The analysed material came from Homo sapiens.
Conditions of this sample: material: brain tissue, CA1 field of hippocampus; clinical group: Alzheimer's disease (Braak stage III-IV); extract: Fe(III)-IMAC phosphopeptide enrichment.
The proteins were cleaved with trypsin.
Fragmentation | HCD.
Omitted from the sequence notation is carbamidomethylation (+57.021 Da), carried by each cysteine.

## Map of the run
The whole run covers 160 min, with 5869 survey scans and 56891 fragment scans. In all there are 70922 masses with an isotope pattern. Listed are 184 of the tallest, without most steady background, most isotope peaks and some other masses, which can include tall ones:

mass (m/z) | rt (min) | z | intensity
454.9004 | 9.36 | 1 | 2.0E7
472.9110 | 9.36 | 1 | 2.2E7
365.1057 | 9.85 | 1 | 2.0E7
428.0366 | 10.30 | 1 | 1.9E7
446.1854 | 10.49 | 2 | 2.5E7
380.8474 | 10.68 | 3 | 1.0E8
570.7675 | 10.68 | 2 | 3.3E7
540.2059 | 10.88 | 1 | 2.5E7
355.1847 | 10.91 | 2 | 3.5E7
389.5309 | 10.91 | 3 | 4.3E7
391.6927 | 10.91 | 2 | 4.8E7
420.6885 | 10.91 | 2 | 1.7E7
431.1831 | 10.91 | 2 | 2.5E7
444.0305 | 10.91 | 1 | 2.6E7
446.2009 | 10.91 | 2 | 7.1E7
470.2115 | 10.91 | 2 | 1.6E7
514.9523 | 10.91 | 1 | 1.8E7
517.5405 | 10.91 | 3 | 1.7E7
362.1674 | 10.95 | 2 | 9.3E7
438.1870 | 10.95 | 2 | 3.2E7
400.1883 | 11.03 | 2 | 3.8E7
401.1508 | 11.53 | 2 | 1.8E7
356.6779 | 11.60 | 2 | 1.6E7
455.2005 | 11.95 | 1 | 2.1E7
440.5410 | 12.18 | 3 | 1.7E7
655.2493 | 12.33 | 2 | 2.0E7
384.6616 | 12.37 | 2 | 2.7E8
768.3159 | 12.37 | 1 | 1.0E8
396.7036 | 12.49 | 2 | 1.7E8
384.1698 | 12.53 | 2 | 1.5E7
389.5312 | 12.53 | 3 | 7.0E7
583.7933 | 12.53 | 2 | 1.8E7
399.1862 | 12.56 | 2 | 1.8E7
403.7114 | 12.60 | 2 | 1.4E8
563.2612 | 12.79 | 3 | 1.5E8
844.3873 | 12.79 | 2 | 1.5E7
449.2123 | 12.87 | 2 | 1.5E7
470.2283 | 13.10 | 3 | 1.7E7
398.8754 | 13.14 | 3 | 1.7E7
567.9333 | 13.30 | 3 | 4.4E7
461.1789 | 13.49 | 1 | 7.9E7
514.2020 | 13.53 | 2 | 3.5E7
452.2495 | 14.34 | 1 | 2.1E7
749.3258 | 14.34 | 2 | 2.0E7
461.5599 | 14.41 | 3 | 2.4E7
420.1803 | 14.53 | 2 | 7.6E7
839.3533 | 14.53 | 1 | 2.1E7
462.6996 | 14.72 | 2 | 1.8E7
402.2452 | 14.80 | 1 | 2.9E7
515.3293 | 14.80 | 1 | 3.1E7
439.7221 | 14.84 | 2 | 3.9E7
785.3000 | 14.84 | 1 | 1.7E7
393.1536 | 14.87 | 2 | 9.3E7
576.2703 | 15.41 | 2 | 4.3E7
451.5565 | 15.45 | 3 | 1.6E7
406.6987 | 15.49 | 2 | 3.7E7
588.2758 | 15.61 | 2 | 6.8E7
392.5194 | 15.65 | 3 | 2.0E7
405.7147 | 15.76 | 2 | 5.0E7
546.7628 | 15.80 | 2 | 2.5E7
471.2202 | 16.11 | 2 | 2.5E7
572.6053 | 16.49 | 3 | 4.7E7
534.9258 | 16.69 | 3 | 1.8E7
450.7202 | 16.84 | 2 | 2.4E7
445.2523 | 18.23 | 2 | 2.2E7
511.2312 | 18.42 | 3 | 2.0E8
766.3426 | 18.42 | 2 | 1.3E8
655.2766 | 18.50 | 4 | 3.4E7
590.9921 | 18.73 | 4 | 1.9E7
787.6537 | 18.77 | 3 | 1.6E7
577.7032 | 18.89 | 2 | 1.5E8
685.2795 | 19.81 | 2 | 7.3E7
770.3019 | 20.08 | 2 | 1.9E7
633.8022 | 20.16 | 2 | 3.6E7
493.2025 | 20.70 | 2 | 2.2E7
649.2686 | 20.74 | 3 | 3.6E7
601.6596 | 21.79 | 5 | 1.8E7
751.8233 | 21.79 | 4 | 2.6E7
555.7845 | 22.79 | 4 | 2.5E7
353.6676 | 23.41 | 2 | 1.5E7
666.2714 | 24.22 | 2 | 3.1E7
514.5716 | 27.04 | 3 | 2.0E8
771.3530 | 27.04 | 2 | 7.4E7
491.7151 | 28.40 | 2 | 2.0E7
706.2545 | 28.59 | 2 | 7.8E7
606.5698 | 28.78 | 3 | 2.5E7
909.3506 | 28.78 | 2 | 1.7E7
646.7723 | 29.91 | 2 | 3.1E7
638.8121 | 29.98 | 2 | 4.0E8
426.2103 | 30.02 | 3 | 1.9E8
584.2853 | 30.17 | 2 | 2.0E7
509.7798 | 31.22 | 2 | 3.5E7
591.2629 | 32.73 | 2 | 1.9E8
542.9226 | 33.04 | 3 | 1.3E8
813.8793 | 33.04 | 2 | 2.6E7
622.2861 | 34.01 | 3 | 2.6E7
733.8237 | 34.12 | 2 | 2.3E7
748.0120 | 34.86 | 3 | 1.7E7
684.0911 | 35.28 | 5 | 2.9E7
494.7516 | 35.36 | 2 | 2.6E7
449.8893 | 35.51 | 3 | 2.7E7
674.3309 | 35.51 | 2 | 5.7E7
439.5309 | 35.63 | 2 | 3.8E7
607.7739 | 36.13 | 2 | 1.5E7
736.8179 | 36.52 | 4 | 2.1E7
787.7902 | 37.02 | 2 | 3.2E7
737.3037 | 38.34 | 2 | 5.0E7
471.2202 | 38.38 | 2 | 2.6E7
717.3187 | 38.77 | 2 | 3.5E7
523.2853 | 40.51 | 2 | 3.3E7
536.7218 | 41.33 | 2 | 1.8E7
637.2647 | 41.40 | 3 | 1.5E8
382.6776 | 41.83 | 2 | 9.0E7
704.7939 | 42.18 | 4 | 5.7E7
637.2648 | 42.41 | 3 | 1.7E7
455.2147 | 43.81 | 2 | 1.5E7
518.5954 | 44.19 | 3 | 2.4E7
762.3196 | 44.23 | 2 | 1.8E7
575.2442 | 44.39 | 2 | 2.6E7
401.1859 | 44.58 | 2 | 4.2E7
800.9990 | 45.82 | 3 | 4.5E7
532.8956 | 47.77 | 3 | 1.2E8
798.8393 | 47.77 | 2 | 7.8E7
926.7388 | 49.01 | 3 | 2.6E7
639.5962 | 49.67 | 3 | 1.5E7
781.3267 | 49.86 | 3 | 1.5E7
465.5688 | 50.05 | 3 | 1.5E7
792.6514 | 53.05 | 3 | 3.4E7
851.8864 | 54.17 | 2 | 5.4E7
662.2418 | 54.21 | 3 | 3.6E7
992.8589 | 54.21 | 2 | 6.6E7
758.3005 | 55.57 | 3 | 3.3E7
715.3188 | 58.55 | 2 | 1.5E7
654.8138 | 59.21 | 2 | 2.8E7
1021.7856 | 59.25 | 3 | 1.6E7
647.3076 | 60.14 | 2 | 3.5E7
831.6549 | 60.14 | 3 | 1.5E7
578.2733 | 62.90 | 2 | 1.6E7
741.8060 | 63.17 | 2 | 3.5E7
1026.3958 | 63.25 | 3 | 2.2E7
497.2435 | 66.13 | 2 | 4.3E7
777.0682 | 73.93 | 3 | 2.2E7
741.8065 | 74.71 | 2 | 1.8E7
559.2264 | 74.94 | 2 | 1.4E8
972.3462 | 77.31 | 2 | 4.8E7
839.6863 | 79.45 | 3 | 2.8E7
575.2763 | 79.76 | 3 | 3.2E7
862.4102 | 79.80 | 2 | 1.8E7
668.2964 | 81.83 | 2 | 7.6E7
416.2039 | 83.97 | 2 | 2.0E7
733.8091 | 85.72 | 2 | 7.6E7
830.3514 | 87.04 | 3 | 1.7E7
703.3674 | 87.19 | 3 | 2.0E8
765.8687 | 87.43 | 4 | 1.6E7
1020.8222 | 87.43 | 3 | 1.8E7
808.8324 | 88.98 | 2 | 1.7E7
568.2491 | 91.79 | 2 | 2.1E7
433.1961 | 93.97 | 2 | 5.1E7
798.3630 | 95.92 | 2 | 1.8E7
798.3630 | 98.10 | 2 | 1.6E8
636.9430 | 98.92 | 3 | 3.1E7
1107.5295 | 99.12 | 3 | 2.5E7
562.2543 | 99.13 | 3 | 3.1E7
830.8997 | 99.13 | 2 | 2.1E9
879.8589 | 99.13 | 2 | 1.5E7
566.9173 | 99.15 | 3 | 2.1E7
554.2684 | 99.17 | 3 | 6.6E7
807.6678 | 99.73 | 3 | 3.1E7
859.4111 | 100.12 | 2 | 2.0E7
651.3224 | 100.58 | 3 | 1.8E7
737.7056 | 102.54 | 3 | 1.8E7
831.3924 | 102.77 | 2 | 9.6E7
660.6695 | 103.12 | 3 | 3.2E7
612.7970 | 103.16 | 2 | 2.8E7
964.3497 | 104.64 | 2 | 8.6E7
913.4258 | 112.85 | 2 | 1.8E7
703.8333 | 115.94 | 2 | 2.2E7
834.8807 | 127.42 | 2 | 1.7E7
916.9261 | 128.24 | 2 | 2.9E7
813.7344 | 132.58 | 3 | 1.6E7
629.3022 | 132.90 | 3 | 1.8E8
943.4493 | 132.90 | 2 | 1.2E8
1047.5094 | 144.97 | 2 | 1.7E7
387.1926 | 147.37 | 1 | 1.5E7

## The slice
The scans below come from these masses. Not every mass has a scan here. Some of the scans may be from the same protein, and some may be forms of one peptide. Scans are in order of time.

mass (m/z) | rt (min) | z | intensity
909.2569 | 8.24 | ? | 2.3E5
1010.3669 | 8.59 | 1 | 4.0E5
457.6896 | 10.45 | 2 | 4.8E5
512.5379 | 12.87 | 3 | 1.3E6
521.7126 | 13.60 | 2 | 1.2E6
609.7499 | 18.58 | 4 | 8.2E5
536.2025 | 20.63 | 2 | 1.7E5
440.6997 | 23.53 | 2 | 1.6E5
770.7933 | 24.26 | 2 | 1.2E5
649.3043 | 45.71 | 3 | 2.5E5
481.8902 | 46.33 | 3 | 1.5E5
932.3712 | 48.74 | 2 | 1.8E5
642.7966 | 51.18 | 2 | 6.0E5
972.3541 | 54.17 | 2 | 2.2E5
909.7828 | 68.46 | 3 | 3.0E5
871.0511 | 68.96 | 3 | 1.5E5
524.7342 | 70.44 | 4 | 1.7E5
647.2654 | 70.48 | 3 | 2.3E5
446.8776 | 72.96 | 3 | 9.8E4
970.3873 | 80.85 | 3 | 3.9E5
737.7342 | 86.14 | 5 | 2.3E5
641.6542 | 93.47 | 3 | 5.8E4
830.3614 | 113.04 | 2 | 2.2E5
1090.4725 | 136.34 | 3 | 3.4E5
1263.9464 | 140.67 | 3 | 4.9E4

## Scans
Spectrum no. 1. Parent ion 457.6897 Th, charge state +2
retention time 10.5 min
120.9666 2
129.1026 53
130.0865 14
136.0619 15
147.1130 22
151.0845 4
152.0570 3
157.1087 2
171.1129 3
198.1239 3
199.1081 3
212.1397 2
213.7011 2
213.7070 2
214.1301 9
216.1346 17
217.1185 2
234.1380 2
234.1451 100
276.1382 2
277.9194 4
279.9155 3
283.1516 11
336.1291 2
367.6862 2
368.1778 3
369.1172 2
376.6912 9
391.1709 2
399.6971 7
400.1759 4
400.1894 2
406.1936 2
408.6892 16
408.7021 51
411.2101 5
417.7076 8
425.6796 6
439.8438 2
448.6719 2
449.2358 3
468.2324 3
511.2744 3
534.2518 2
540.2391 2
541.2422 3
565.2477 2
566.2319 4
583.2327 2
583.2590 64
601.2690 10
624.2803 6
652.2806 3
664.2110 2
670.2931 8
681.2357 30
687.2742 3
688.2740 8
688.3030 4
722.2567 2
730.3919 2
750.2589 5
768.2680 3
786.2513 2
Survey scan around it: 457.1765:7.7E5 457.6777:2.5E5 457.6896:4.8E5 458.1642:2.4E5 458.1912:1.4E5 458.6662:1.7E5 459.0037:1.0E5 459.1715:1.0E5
Suggested sequence: RGS[+79.9663]QGDSK [0.99]
Protein: PDZ and LIM domain protein 5 (PDLIM5, Q96HC4)
Fragment assignments: {"129.10": "y1-H2O+", "130.09": "y1-NH3+", "147.11": "y1+", "214.13": "b2+", "216.13": "y2-H2O+", "217.12": "y2-NH3+", "234.15": "y2+", "283.15": "b3-H3PO4+", "406.19": "y4+", "408.70": "prec-H3PO4++", "411.21": "b4-H3PO4+", "468.23": "b5-H3PO4+", "534.25": "y5+", "583.26": "b6-H3PO4+", "664.21": "b6-NH3+", "670.29": "b7-H3PO4+", "681.24": "b6+", "750.26": "b7-H2O+", "768.27": "b7+"}

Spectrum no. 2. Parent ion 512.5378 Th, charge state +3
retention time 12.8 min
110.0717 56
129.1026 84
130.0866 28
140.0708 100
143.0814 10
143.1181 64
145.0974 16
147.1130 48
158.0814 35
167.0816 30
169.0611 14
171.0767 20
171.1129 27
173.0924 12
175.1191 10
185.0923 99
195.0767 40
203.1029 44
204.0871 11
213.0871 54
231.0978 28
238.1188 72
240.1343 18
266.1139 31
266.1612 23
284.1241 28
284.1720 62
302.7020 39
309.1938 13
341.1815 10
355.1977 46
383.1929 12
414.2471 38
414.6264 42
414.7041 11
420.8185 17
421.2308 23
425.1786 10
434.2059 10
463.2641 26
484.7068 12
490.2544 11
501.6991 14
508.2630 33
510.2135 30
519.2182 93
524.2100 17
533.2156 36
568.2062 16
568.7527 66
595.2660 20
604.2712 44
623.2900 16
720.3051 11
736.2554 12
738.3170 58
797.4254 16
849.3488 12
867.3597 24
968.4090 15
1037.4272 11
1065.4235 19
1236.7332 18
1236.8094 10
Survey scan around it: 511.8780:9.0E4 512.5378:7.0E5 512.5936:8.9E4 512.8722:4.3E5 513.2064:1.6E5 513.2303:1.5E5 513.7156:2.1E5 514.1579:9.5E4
Suggested sequence: ETAVS[+79.9663]TEDDSHHK [0.95]
Protein: SPARC-like protein 1 (SPARCL1, Q14515)
Fragment assignments: {"110.07": "imm H", "129.10": "y1-H2O+", "130.09": "y1-NH3+", "143.12": "int. AV-CO", "145.10": "int. TA-CO", "147.11": "y1+", "171.11": "int. AV", "173.09": "int. TA", "203.10": "a2+", "213.09": "b2-H2O+", "231.10": "b2+", "266.16": "y2-H2O+", "284.12": "b3-H2O+", "284.17": "y2+", "383.19": "b4-H2O+", "421.23": "y3+", "425.18": "y7-H2O++", "484.71": "y8++", "490.25": "y4-H2O+", "508.26": "y4+", "519.22": "y9-H3PO4++", "568.21": "b5+", "568.75": "y10-H3PO4++", "604.27": "y11-H3PO4++", "623.29": "y5+", "720.31": "y6-H2O+", "738.32": "y6+", "849.35": "y7-H2O+", "867.36": "y7+", "968.41": "y8+", "1037.43": "y9-H3PO4+"}

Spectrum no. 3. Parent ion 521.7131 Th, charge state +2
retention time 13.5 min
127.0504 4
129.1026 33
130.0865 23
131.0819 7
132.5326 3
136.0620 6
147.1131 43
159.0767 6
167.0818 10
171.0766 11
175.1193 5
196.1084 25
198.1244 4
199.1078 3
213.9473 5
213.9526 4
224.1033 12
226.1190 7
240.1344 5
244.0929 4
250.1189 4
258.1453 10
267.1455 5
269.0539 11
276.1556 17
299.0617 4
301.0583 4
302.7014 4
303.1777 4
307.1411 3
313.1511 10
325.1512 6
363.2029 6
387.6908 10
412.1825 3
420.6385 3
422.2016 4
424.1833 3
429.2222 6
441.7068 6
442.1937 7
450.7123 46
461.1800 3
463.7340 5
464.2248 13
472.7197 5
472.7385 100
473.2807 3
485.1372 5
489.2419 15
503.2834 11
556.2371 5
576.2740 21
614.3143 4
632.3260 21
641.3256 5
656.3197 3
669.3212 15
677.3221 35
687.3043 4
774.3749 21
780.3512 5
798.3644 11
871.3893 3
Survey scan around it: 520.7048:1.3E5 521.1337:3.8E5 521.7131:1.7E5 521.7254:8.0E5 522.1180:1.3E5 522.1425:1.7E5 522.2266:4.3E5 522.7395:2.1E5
Suggested sequence: TS[+79.9663]PTSGEGAR [0.95]
Protein: C-Jun-amino-terminal kinase-interacting protein 3 (MAPK8IP3, Q9UPT6)
Fragment assignments: {"171.08": "b2-H3PO4+", "175.12": "y1+", "269.05": "b2+", "303.18": "y3+", "387.69": "y8++", "422.20": "y9-H3PO4++", "489.24": "y5+", "576.27": "y6+", "677.32": "y7+", "774.37": "y8+"}

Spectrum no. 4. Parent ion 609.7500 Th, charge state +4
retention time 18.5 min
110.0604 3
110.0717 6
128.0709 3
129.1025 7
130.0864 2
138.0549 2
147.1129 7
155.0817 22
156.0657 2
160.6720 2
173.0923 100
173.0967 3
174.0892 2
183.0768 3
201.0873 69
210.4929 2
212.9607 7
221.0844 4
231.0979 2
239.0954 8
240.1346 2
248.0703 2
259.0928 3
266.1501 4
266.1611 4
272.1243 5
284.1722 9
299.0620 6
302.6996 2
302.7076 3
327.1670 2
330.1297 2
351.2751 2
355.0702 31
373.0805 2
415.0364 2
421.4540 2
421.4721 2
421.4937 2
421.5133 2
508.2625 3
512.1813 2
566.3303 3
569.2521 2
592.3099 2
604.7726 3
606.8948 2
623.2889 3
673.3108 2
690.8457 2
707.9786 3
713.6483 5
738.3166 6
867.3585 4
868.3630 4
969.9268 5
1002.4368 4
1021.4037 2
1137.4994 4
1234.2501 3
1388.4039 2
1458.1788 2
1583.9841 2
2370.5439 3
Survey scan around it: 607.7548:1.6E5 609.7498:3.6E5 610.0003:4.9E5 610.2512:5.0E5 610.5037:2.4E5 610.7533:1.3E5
Compared with scan 2, this peptide measures about 900.38 Da heavier. Recurring here: scan 2's y1+, y2+, y4+, y5+, y6+ and y7+.
Suggested sequence: AEAEENEKETAVS[+79.9663]TEDDSHHK [0.60] or AEAEENEKET[+79.9663]AVSTEDDSHHK [0.15] or AEAEENEKETAVST[+79.9663]EDDSHHK [0.15]
The fragments leave the site open.
Protein: SPARC-like protein 1 (SPARCL1, Q14515)
Fragment assignments, taking the likeliest candidate: {"110.07": "imm H", "129.10": "y1-H2O+", "130.09": "y1-NH3+", "147.11": "y1+", "173.09": "a2+", "183.08": "b2-H2O+", "201.09": "b2+", "231.10": "int. ET", "259.09": "int. EE", "266.16": "y2-H2O+", "272.12": "b3+", "284.17": "y2+", "330.13": "int. EAE", "508.26": "y4+", "623.29": "y5+", "738.32": "y6+", "867.36": "y7+", "868.36": "y7+ M+1"}

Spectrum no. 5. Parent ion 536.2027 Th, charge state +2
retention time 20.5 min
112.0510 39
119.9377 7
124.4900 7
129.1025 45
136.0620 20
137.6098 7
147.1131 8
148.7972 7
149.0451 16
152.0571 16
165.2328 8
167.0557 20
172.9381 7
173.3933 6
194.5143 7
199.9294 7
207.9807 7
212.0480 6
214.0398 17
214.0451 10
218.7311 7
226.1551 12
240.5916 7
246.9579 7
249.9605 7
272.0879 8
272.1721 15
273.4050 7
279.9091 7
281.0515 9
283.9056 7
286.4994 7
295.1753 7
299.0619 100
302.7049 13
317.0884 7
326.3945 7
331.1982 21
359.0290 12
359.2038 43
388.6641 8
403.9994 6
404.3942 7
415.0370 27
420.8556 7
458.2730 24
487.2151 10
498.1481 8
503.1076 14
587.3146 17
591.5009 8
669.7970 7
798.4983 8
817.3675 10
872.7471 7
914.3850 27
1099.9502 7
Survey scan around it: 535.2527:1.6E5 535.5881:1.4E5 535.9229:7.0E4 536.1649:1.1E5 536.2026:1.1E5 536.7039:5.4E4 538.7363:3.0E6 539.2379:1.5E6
Suggested sequence: SS[+79.9663]DDEVSPR [0.55] or S[+79.9663]SDDEVSPR [0.40]
The fragments leave the site open.
Protein: S-adenosylhomocysteine hydrolase-like protein 1 (AHCYL1, O43865)
Fragment assignments, taking the likeliest candidate: {"272.09": "b3-H3PO4+", "272.17": "y2+", "359.20": "y3+", "458.27": "y4+", "487.22": "prec-H3PO4++", "587.31": "y5+", "817.37": "y7+"}

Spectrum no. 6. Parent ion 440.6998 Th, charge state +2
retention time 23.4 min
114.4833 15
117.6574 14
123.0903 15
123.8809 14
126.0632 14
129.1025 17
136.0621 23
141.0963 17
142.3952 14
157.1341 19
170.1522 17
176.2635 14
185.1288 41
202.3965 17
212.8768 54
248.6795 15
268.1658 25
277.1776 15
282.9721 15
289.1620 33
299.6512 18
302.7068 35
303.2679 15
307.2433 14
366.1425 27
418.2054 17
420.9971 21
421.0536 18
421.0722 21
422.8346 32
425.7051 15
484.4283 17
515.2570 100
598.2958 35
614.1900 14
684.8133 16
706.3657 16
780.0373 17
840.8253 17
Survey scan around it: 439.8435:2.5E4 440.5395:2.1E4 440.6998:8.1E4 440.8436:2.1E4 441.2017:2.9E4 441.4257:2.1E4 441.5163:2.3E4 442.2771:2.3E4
Suggested sequence: LAT[+79.9663]PEGGR [0.99]
Protein: Adhesion G protein-coupled receptor A1 (ADGRA1, Q86SQ6)
Fragment assignments: {"157.13": "a2+", "185.13": "b2+", "268.17": "b3-H3PO4+", "289.16": "y3+", "299.65": "y6-H3PO4++", "366.14": "b3+", "418.21": "y4+", "515.26": "y5+", "598.30": "y6-H3PO4+"}

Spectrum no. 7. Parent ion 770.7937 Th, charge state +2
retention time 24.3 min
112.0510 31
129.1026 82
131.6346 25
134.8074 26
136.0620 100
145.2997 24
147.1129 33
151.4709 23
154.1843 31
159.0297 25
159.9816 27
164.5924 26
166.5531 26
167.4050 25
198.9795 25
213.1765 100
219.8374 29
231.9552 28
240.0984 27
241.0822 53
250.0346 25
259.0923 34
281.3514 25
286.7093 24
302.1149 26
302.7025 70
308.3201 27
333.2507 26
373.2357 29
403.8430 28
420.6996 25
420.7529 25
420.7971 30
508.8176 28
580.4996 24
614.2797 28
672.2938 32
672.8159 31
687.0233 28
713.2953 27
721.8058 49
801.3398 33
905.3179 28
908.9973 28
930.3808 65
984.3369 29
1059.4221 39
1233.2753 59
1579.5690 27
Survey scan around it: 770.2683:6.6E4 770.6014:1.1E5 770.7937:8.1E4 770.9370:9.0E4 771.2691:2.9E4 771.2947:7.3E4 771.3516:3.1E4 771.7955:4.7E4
Suggested sequence: KNEGQDATM[+15.9949]Y[+79.9663]CK [0.35] or KNEGQDAT[+79.9663]M[+15.9949]YCK [0.15]
The fragments leave the site open.
Protein: Neuroplastin (NPTN, Q9Y639), if the peptide is right
Fragment assignments, taking the likeliest candidate: {"129.10": "y1-H2O+", "147.11": "y1+", "672.29": "b6+", "721.81": "prec-H3PO4++", "984.34": "y7+"}

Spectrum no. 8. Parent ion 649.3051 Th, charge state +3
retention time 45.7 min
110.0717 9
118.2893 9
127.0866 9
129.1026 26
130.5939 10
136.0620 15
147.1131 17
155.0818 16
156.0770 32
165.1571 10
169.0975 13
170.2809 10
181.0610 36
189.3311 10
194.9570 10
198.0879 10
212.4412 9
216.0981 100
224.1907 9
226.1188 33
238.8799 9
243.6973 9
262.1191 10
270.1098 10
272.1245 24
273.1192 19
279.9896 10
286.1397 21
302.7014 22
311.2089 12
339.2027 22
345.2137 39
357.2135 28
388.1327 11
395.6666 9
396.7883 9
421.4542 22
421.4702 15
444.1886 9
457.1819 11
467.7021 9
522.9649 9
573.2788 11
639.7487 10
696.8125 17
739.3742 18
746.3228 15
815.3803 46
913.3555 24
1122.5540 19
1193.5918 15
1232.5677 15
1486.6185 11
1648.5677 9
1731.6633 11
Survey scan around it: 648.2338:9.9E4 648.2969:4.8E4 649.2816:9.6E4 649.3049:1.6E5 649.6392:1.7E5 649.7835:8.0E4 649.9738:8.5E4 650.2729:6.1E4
Suggested sequence: SQGPALTASQS[+79.9663]VHEQPTK [0.60] or SQGPALTAS[+79.9663]QSVHEQPTK [0.30]
The fragments leave the site open.
Protein: TRAF2 and NCK-interacting protein kinase (TNIK, Q9UKE5)
Fragment assignments, taking the likeliest candidate: {"110.07": "imm H", "129.10": "y1-H2O+", "147.11": "y1+", "198.09": "b2-H2O+", "216.10": "b2+", "226.12": "int. GPA", "273.12": "b3+", "339.20": "int. GPAL", "345.21": "y3+", "357.21": "int. ALTA", "696.81": "y12++", "739.37": "y6+", "1122.55": "y10-H3PO4+", "1193.59": "y11-H3PO4+"}

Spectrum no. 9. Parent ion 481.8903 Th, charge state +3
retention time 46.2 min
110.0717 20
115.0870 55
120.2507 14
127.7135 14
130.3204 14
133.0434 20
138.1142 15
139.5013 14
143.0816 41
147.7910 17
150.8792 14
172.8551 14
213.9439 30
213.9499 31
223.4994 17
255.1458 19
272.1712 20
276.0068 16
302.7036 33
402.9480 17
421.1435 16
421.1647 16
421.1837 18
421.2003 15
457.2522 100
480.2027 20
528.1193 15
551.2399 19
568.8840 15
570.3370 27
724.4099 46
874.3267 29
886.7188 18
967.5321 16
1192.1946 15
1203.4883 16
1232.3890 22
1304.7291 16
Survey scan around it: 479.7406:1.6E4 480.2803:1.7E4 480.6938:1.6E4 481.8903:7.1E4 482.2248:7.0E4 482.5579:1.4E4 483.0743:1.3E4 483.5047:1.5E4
Suggested sequence: AACLHS[+79.9663]PGLGQPR [0.90]
Protein: Adhesion G protein-coupled receptor A1 (ADGRA1, Q86SQ6)
Fragment assignments: {"110.07": "imm H", "115.09": "a2+", "133.04": "imm C(cam)", "143.08": "b2+", "255.15": "y2-NH3+", "272.17": "y2+", "457.25": "y4+", "570.34": "y5+", "724.41": "y7+", "874.33": "b8+"}

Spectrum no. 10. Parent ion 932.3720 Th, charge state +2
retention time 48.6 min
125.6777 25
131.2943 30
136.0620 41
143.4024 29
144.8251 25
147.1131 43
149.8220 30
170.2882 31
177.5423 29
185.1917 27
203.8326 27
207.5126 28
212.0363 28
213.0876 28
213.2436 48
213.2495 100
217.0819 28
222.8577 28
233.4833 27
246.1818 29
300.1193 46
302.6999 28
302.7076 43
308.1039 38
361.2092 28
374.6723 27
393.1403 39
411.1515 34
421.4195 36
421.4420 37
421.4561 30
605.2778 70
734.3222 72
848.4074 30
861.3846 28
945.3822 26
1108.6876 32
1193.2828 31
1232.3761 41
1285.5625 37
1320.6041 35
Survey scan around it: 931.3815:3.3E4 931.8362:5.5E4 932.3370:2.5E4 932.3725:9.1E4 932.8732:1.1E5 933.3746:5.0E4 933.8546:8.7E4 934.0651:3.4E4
Suggested sequence: ESTES[+79.9663]SNTTIEDEDVK [0.30] or ESTESSNT[+79.9663]TIEDEDVK [0.25] or ESTESS[+79.9663]NTTIEDEDVK [0.15] or ESTESSNTT[+79.9663]IEDEDVK [0.10]
The fragments leave the site open.
Protein: Calcium/calmodulin-dependent protein kinase type II subunit delta (CAMK2D, Q13557), if the peptide is right
Fragment assignments, taking the likeliest candidate: {"147.11": "y1+", "217.08": "b2+", "246.18": "y2+", "300.12": "b3-H2O+", "361.21": "y3+", "605.28": "y5+", "734.32": "y6+"}

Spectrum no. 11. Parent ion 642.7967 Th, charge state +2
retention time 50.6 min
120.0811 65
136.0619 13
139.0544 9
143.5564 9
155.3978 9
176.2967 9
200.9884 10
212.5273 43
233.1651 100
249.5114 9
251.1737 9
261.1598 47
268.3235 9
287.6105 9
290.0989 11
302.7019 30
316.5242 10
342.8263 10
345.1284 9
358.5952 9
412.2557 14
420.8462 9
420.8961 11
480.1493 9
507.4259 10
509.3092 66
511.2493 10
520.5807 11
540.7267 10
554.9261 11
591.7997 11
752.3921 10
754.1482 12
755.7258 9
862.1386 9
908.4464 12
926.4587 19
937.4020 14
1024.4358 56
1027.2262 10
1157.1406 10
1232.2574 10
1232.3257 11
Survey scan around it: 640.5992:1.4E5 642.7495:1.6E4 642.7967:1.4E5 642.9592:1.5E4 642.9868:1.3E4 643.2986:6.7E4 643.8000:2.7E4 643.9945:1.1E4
Suggested sequence: LFSSSSS[+79.9663]PPPAK [0.40] or LFSSS[+79.9663]SSPPPAK [0.30] or LFSSSS[+79.9663]SPPPAK [0.15]
The fragments leave the site open.
Protein: C-Jun-amino-terminal kinase-interacting protein 3 (MAPK8IP3, Q9UPT6)
Fragment assignments, taking the likeliest candidate: {"120.08": "imm F", "233.17": "a2+", "261.16": "b2+", "412.26": "y4+", "509.31": "y5+", "752.39": "y8-H3PO4+", "926.46": "y10-H3PO4+", "937.40": "y9+", "1024.44": "y10+"}

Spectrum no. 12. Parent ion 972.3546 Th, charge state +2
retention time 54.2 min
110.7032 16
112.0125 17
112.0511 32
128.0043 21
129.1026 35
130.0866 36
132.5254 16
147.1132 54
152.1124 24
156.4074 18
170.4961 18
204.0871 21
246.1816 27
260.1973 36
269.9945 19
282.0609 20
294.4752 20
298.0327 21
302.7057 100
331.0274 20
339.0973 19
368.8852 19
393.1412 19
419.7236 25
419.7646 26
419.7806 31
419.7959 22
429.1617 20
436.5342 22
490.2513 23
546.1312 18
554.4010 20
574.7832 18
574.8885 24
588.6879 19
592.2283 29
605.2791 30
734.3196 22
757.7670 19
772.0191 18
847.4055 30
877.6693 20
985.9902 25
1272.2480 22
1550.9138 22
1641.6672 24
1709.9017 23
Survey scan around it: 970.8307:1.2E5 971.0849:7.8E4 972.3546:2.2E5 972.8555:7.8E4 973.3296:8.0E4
Suggested sequence: ES[+79.9663]TESS[+79.9663]NTTIEDEDVK [0.10] or ES[+79.9663]TESSNT[+79.9663]TIEDEDVK [0.10] or ES[+79.9663]TES[+79.9663]SNTTIEDEDVK [0.10] or ESTES[+79.9663]SNT[+79.9663]TIEDEDVK [0.10]
The fragments leave the site open.
Protein: Calcium/calmodulin-dependent protein kinase type II subunit delta (CAMK2D, Q13557), if the peptide is right
Fragment assignments, taking the likeliest candidate: {"129.10": "y1-H2O+", "130.09": "y1-NH3+", "147.11": "y1+", "246.18": "y2+", "429.16": "b4-H3PO4+", "490.25": "y4+", "605.28": "y5+", "734.32": "y6+", "847.41": "y7+"}

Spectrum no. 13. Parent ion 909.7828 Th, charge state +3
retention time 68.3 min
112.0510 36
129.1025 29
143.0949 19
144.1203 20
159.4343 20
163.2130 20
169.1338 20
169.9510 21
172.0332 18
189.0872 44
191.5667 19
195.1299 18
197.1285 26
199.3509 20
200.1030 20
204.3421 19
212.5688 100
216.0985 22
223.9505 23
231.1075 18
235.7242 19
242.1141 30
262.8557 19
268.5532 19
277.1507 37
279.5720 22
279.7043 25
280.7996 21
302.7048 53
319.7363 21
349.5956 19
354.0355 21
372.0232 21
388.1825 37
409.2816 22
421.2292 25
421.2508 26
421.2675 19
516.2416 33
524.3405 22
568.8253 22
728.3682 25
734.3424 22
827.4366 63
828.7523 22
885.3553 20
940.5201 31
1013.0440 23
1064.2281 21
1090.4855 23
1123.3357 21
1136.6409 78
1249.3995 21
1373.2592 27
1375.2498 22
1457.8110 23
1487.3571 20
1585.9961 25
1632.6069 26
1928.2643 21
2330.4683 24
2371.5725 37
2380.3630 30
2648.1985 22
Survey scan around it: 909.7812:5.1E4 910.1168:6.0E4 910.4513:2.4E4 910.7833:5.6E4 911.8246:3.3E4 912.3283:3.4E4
Suggested sequence: STAQQELDGKPAS[+79.9663]PTPVIVASHTANK [0.55] or STAQQELDGKPASPT[+79.9663]PVIVASHTANK [0.35]
The fragments leave the site open.
Protein: Coatomer subunit beta' (COPB2, P35606)
Fragment assignments, taking the likeliest candidate: {"129.10": "y1-H2O+", "189.09": "b2+", "242.11": "b3-H2O+", "388.18": "b4+", "409.28": "int. PVIV", "516.24": "b5+", "568.83": "y11++", "728.37": "y7+", "827.44": "y8+", "940.52": "y9+", "1136.64": "y11+"}

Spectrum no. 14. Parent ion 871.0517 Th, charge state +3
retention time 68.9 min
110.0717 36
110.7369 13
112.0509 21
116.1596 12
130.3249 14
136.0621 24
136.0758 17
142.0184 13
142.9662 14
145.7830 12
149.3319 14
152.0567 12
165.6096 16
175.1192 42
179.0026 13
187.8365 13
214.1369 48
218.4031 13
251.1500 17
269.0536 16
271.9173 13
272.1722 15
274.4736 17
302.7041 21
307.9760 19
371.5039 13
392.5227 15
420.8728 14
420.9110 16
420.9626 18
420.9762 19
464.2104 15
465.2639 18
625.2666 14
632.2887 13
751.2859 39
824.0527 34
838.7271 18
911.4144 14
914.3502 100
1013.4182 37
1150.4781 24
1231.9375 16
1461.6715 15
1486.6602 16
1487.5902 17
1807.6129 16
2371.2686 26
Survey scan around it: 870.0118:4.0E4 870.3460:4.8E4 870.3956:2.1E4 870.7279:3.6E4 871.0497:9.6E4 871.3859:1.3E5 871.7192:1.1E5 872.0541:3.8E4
Suggested sequence: TS[+79.9663]PTSGEGARPGGIIHVYGDDSSDR [0.80] or T[+79.9663]SPTSGEGARPGGIIHVYGDDSSDR [0.05]
The fragments leave the site open.
Protein: C-Jun-amino-terminal kinase-interacting protein 3 (MAPK8IP3, Q9UPT6)
Fragment assignments, taking the likeliest candidate: {"110.07": "imm H", "136.08": "imm Y", "175.12": "y1+", "269.05": "b2+", "464.21": "y4+", "632.29": "y11++", "751.29": "y7+", "914.35": "y8+", "1013.42": "y9+", "1150.48": "y10+", "1461.67": "b15+"}

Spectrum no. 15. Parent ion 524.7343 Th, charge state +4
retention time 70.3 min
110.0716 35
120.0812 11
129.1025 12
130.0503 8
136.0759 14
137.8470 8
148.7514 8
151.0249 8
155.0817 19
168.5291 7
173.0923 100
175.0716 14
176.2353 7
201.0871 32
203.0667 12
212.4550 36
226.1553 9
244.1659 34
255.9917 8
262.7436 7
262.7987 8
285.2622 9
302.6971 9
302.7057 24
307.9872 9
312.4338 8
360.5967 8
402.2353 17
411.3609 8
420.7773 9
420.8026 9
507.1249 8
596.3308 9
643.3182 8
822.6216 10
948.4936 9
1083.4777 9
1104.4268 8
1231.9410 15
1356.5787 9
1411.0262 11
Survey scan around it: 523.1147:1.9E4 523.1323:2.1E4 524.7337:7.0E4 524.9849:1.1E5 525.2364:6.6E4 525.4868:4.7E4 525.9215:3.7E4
Suggested sequence: AEDSGEYHCVYHFVSAPK [0.60]
Protein: Neuroplastin (NPTN, Q9Y639), if the peptide is right
Fragment assignments: {"110.07": "imm H", "120.08": "imm F", "129.10": "y1-H2O+", "136.08": "imm Y", "173.09": "a2+", "175.07": "int. DS-CO", "201.09": "b2+", "203.07": "int. DS", "226.16": "y2-H2O+", "244.17": "y2+", "402.24": "y4+", "948.49": "y8+"}

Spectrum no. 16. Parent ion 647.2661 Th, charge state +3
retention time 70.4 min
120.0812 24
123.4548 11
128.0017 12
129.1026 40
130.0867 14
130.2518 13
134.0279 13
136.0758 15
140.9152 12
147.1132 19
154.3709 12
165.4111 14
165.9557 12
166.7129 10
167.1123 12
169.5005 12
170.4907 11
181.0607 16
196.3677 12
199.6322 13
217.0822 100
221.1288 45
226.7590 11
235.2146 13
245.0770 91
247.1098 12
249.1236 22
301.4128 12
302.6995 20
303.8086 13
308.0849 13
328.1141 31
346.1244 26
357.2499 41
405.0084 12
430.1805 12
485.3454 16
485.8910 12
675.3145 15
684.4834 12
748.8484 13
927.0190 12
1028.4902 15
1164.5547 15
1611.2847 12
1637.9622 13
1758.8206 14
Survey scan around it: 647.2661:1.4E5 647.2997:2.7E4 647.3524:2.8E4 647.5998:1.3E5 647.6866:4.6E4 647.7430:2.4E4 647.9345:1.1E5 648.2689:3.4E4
Suggested sequence: DETFGEYS[+79.9663]DSDEKPLK [0.50] or DETFGEYSDS[+79.9663]DEKPLK [0.40]
The fragments leave the site open.
Protein: Neural cell adhesion molecule L1-like protein (CHL1, O00533)
Fragment assignments, taking the likeliest candidate: {"120.08": "imm F", "129.10": "y1-H2O+", "130.09": "y1-NH3+", "136.08": "imm Y", "147.11": "y1+", "217.08": "a2+", "221.13": "int. TF-CO", "245.08": "b2+", "249.12": "int. TF", "328.11": "b3-H2O+", "346.12": "b3+", "357.25": "y3+", "485.35": "y4+", "675.31": "y12-H3PO4++", "748.85": "y13-H3PO4++"}

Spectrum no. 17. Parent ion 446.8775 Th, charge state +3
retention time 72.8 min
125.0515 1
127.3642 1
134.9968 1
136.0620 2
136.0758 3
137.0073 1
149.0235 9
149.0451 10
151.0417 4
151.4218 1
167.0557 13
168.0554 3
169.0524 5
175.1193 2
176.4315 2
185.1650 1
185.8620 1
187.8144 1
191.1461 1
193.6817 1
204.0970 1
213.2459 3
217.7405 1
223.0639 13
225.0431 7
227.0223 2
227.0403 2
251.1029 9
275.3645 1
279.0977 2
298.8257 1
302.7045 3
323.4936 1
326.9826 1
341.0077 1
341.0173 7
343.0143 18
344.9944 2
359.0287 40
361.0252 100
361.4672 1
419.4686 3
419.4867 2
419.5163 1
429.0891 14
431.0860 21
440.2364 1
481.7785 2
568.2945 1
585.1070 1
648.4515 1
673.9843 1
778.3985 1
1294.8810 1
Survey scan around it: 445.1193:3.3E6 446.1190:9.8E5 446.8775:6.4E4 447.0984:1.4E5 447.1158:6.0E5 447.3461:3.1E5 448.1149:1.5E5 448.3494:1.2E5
Suggested sequence: DYLVS[+79.9663]LQHQR [0.90]
Protein: TRAF2 and NCK-interacting protein kinase (TNIK, Q9UKE5)
Fragment assignments: {"136.08": "imm Y", "175.12": "y1+", "251.10": "a2+", "279.10": "b2+", "440.24": "y3+", "481.78": "y8-H3PO4++", "568.29": "y4+"}

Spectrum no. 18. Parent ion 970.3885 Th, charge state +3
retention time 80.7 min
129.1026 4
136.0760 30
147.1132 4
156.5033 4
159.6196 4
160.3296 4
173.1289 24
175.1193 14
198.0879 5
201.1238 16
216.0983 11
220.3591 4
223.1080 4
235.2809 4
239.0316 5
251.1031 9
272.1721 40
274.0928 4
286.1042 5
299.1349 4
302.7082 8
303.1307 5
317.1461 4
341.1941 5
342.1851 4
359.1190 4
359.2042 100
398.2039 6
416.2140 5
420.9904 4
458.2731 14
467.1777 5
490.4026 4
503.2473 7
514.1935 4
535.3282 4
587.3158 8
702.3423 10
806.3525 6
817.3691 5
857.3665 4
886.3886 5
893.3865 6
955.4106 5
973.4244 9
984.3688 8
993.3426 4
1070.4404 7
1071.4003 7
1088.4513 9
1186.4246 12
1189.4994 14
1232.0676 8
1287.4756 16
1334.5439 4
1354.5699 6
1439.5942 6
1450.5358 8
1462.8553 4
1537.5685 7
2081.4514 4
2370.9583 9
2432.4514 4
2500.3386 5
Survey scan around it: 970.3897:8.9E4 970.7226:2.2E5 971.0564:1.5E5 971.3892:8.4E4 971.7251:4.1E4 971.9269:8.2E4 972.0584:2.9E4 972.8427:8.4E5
Suggested sequence: SISQSSTDSYSSAASYTDSS[+79.9663]DDEVSPR [0.98]
Protein: S-adenosylhomocysteine hydrolase-like protein 1 (AHCYL1, O43865)
Fragment assignments: {"136.08": "imm Y", "173.13": "a2+", "175.12": "y1+", "198.09": "int. SQ-H2O", "201.12": "b2+", "216.10": "int. SQ", "223.11": "int. SY-CO", "251.10": "int. SY", "272.17": "y2+", "303.13": "int. SQS", "317.15": "int. SSAA", "341.19": "y3-H2O+", "359.20": "y3+", "398.20": "b4-H2O+", "416.21": "b4+", "458.27": "y4+", "467.18": "int. TDSY", "503.25": "b5+", "587.32": "y5+", "702.34": "y6+", "806.35": "b8+", "817.37": "y7+", "886.39": "y8-H3PO4+", "893.39": "b9+", "973.42": "y9-H3PO4+", "984.37": "y8+", "1071.40": "y9+", "1088.45": "y10-H3PO4+", "1186.42": "y10+", "1189.50": "y11-H3PO4+", "1287.48": "y11+", "1354.57": "b14-H2O+", "1439.59": "y13-H3PO4+", "1450.54": "y12+", "1537.57": "y13+"}

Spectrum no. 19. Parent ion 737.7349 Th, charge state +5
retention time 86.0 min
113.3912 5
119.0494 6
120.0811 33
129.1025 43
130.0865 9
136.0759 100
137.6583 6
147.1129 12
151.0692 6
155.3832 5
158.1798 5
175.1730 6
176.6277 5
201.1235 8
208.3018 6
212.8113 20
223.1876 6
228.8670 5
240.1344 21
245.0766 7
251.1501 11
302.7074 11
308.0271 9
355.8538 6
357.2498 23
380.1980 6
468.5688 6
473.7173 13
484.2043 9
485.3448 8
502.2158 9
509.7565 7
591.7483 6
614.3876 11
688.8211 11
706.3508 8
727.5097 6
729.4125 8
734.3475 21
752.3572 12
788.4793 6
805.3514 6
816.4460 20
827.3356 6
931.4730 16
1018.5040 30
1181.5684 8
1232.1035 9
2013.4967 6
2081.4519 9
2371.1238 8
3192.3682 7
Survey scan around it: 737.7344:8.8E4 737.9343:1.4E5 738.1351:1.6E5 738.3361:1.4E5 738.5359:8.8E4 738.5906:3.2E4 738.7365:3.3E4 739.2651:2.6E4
Suggested sequence: EKEDLHPDPEIQS[+79.9663]VKDETFGEYSDSDEKPLK [0.60] or EKEDLHPDPEIQSVKDET[+79.9663]FGEYSDSDEKPLK [0.30]
The fragments leave the site open.
Protein: Neural cell adhesion molecule L1-like protein (CHL1, O00533)
Fragment assignments, taking the likeliest candidate: {"120.08": "imm F", "129.10": "y1-H2O+", "130.09": "y1-NH3+", "136.08": "imm Y", "147.11": "y1+", "240.13": "b2-H2O+", "245.08": "int. ED", "251.15": "int. LH", "357.25": "y3+", "473.72": "b8-H2O++", "484.20": "b4-H2O+", "485.34": "y4+", "502.22": "b4+", "509.76": "y9++", "614.39": "y5+", "729.41": "y6+", "734.35": "b6-H2O+", "752.36": "b6+", "816.45": "y7+", "931.47": "y8+", "1018.50": "y9+", "1181.57": "y10+"}

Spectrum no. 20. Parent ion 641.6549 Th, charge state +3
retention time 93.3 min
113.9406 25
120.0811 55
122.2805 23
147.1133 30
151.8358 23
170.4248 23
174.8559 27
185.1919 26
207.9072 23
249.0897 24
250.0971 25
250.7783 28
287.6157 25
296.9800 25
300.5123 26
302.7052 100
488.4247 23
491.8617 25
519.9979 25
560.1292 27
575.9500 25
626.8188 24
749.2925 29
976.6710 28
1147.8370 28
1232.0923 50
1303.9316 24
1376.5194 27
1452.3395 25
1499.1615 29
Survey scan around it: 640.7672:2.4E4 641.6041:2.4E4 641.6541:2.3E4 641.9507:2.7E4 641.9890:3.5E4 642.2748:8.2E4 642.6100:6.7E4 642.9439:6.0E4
Suggested sequence: unidentified

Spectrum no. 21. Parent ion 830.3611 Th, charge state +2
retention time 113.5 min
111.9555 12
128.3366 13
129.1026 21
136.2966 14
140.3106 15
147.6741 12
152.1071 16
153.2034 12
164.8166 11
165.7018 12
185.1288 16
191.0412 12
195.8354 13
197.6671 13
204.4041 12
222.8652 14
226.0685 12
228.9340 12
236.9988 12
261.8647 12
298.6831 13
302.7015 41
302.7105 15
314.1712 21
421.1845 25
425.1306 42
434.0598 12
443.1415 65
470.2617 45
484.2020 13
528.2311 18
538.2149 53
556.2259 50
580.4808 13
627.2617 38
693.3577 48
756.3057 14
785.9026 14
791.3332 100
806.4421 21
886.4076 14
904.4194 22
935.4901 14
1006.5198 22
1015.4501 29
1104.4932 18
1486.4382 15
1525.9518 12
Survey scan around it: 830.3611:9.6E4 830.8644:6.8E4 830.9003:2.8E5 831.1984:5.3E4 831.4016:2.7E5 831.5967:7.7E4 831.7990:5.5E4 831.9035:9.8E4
Suggested sequence: [-17.0265]-QDDTLAELPGS[+79.9663]PPEK [0.90]
Protein: Reticulon-3 (RTN3, O95197)
Fragment assignments: {"129.10": "y1-H2O+", "185.13": "int. LA", "314.17": "int. LAE", "425.13": "b4-H2O+", "443.14": "b4+", "470.26": "y4+", "528.23": "a5+", "538.21": "b5-H2O+", "556.23": "b5+", "627.26": "b6+", "693.36": "y7-H3PO4+", "756.31": "b7+", "791.33": "y7+", "806.44": "y8-H3PO4+", "886.41": "y8-H2O+", "904.42": "y8+", "935.49": "y9-H3PO4+", "1006.52": "y10-H3PO4+", "1015.45": "y9-H2O+", "1104.49": "y10+"}

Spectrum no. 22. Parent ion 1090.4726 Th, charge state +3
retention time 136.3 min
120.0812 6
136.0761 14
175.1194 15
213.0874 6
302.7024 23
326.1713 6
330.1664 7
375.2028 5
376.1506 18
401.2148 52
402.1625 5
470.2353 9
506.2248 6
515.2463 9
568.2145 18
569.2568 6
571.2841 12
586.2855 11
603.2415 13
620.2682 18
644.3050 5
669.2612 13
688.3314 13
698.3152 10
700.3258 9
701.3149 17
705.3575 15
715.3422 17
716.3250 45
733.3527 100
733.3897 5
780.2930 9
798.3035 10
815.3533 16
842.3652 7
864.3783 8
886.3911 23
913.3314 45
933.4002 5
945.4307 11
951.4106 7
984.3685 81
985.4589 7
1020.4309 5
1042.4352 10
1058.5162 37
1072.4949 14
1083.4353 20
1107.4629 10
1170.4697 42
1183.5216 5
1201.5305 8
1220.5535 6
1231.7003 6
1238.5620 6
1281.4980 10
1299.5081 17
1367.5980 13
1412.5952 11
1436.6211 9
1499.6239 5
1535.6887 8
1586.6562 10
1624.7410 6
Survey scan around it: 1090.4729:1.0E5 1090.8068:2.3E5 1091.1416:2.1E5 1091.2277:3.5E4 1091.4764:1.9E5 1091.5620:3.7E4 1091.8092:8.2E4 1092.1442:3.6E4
Suggested sequence: FASAENIPDLPYDYSSSLESVADETS[+79.9663]PER [0.99]
Protein: Biotin--protein ligase (HLCS, P50747)
Fragment assignments: {"120.08": "imm F", "136.08": "imm Y", "175.12": "y1+", "213.09": "int. PD", "326.17": "int. IPD", "330.17": "int. SLE", "376.15": "int. PYD", "401.21": "y3+", "402.16": "int. SAEN", "470.24": "y4-H3PO4+", "506.22": "b5+", "568.21": "y4+", "571.28": "y5-H3PO4+", "586.29": "int. PDLPY", "603.24": "b6-NH3+", "620.27": "b6+", "669.26": "y5+", "700.33": "y6-H3PO4+", "701.31": "int. PDLPYD", "705.36": "a7+", "715.34": "b7-H2O+", "716.33": "b7-NH3+", "733.35": "b7+", "780.29": "y6-H2O+", "798.30": "y6+", "815.35": "y7-H3PO4+", "886.39": "y8-H3PO4+", "913.33": "y7+", "945.43": "b9+", "984.37": "y8+", "985.46": "y9-H3PO4+", "1058.52": "b10+", "1072.49": "y10-H3PO4+", "1083.44": "y9+", "1170.47": "y10+", "1201.53": "y11-H3PO4+", "1281.50": "y11-H2O+", "1299.51": "y11+", "1412.60": "y12+", "1499.62": "y13+", "1586.66": "y14+"}

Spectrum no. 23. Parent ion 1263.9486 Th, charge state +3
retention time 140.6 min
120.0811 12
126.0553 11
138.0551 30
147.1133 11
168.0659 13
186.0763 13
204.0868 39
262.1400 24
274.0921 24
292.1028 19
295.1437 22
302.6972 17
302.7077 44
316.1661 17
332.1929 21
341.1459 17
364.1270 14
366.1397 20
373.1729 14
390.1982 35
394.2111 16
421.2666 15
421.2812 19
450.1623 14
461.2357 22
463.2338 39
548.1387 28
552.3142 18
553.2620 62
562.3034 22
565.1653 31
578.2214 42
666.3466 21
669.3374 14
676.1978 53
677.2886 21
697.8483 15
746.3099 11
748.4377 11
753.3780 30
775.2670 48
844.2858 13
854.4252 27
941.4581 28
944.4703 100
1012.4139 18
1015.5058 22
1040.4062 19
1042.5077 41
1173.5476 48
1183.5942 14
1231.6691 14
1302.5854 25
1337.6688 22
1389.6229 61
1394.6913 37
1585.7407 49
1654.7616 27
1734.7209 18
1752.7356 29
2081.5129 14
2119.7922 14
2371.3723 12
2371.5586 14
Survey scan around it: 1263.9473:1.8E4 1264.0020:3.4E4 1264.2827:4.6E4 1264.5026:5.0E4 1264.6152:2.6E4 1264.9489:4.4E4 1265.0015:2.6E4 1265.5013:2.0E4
Suggested sequence: FFVSVPGNVLATLNGSVLDS[+79.9663]PAEGPGPAAPASEVEGQK as its M+1 isotope [0.35] or FFVS[+79.9663]VPGNVLATLN[+0.9840]GSVLDSPAEGPGPAAPASEVEGQK [0.20] or FFVS[+79.9663]VPGNVLATLNGSVLDSPAEGPGPAAPASEVEGQK as its M+1 isotope [0.10] or FFVSVPGNVLAT[+79.9663]LNGSVLDSPAEGPGPAAPASEVEGQK as its M+1 isotope [0.10]
Protein: C-Jun-amino-terminal kinase-interacting protein 3 (MAPK8IP3, Q9UPT6), if the peptide is right
Fragment assignments, taking the likeliest candidate: {"120.08": "imm F", "147.11": "y1+", "295.14": "b2+", "332.19": "y3+", "341.15": "int. EGPG", "394.21": "b3+", "461.24": "y4+", "463.23": "b4-H2O+", "552.31": "int. PGNVLA", "562.30": "b5-H2O+", "669.34": "y14++", "697.85": "y15++", "944.47": "y9+", "1015.51": "y10+", "1183.59": "y12+", "1337.67": "y14+", "1394.69": "y15+"}

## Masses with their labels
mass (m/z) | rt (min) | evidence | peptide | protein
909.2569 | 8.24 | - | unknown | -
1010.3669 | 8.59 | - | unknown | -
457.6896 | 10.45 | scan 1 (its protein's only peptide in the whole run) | RGS[+79.9663]QGDSK | PDLIM5 (rests on one peptide)
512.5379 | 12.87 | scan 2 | ETAVS[+79.9663]TEDDSHHK | SPARCL1
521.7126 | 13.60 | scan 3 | TS[+79.9663]PTSGEGAR | MAPK8IP3
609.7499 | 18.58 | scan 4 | AEAEENEKETAVS[+79.9663]TEDDSHHK (site uncertain) | SPARCL1
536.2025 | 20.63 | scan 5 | SS[+79.9663]DDEVSPR (site uncertain) | AHCYL1
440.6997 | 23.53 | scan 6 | LAT[+79.9663]PEGGR | ADGRA1
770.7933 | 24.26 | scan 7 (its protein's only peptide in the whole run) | KNEGQDATM[+15.9949]Y[+79.9663]CK (only a guess) | NPTN, if the peptide is right (rests on one peptide)
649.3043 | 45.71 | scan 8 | SQGPALTASQS[+79.9663]VHEQPTK (site uncertain) | TNIK
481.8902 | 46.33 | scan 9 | AACLHS[+79.9663]PGLGQPR | ADGRA1
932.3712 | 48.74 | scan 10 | ESTES[+79.9663]SNTTIEDEDVK (only a guess) | CAMK2D, if the peptide is right
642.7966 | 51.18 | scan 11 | LFSSSSS[+79.9663]PPPAK (site uncertain) | MAPK8IP3
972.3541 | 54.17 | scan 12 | ES[+79.9663]TESS[+79.9663]NTTIEDEDVK (only a guess) | CAMK2D, if the peptide is right
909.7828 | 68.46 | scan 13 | STAQQELDGKPAS[+79.9663]PTPVIVASHTANK (site uncertain) | COPB2
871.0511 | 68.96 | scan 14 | TS[+79.9663]PTSGEGARPGGIIHVYGDDSSDR (site uncertain) | MAPK8IP3
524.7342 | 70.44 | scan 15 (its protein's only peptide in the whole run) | AEDSGEYHCVYHFVSAPK (uncertain) | NPTN, if the peptide is right (rests on one peptide)
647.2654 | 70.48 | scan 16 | DETFGEYS[+79.9663]DSDEKPLK (site uncertain) | CHL1
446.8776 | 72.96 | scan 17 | DYLVS[+79.9663]LQHQR | TNIK
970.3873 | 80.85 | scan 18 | SISQSSTDSYSSAASYTDSS[+79.9663]DDEVSPR | AHCYL1
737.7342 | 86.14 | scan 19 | EKEDLHPDPEIQS[+79.9663]VKDETFGEYSDSDEKPLK (site uncertain) | CHL1
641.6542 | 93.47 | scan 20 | unknown | -
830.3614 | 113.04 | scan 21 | [-17.0265]-QDDTLAELPGS[+79.9663]PPEK | RTN3
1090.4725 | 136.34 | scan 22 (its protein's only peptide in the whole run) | FASAENIPDLPYDYSSSLESVADETS[+79.9663]PER | HLCS (rests on one peptide)
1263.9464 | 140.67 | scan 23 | FFVSVPGNVLATLNGSVLDS[+79.9663]PAEGPGPAAPASEVEGQK as its M+1 isotope (only a guess) | MAPK8IP3, if the peptide is right

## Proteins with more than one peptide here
- Scans 2 and 4: 2 peptides of SPARC-like protein 1 (SPARCL1, Q14515). These scans cover residues 47-67 of its 664 residues.
- Scans 3, 11 and 14: 3 peptides of C-Jun-amino-terminal kinase-interacting protein 3 (MAPK8IP3, Q9UPT6). These scans cover residues 579-590 and 1190-1214 of its 1336 residues. Scan 23 may belong here too.
- Scans 5 and 18: 2 peptides of S-adenosylhomocysteine hydrolase-like protein 1 (AHCYL1, O43865). These scans cover residues 66-92 of its 530 residues.
- Scans 6 and 9: 2 peptides of Adhesion G protein-coupled receptor A1 (ADGRA1, Q86SQ6). These scans cover residues 221-228 and 341-353 of its 560 residues.
- Scans 8 and 17: 2 peptides of TRAF2 and NCK-interacting protein kinase (TNIK, Q9UKE5). These scans cover residues 498-507 and 600-617 of its 1360 residues.
- Scans 16 and 19: 2 peptides of Neural cell adhesion molecule L1-like protein (CHL1, O00533). These scans cover residues 1115-1145 of its 1208 residues.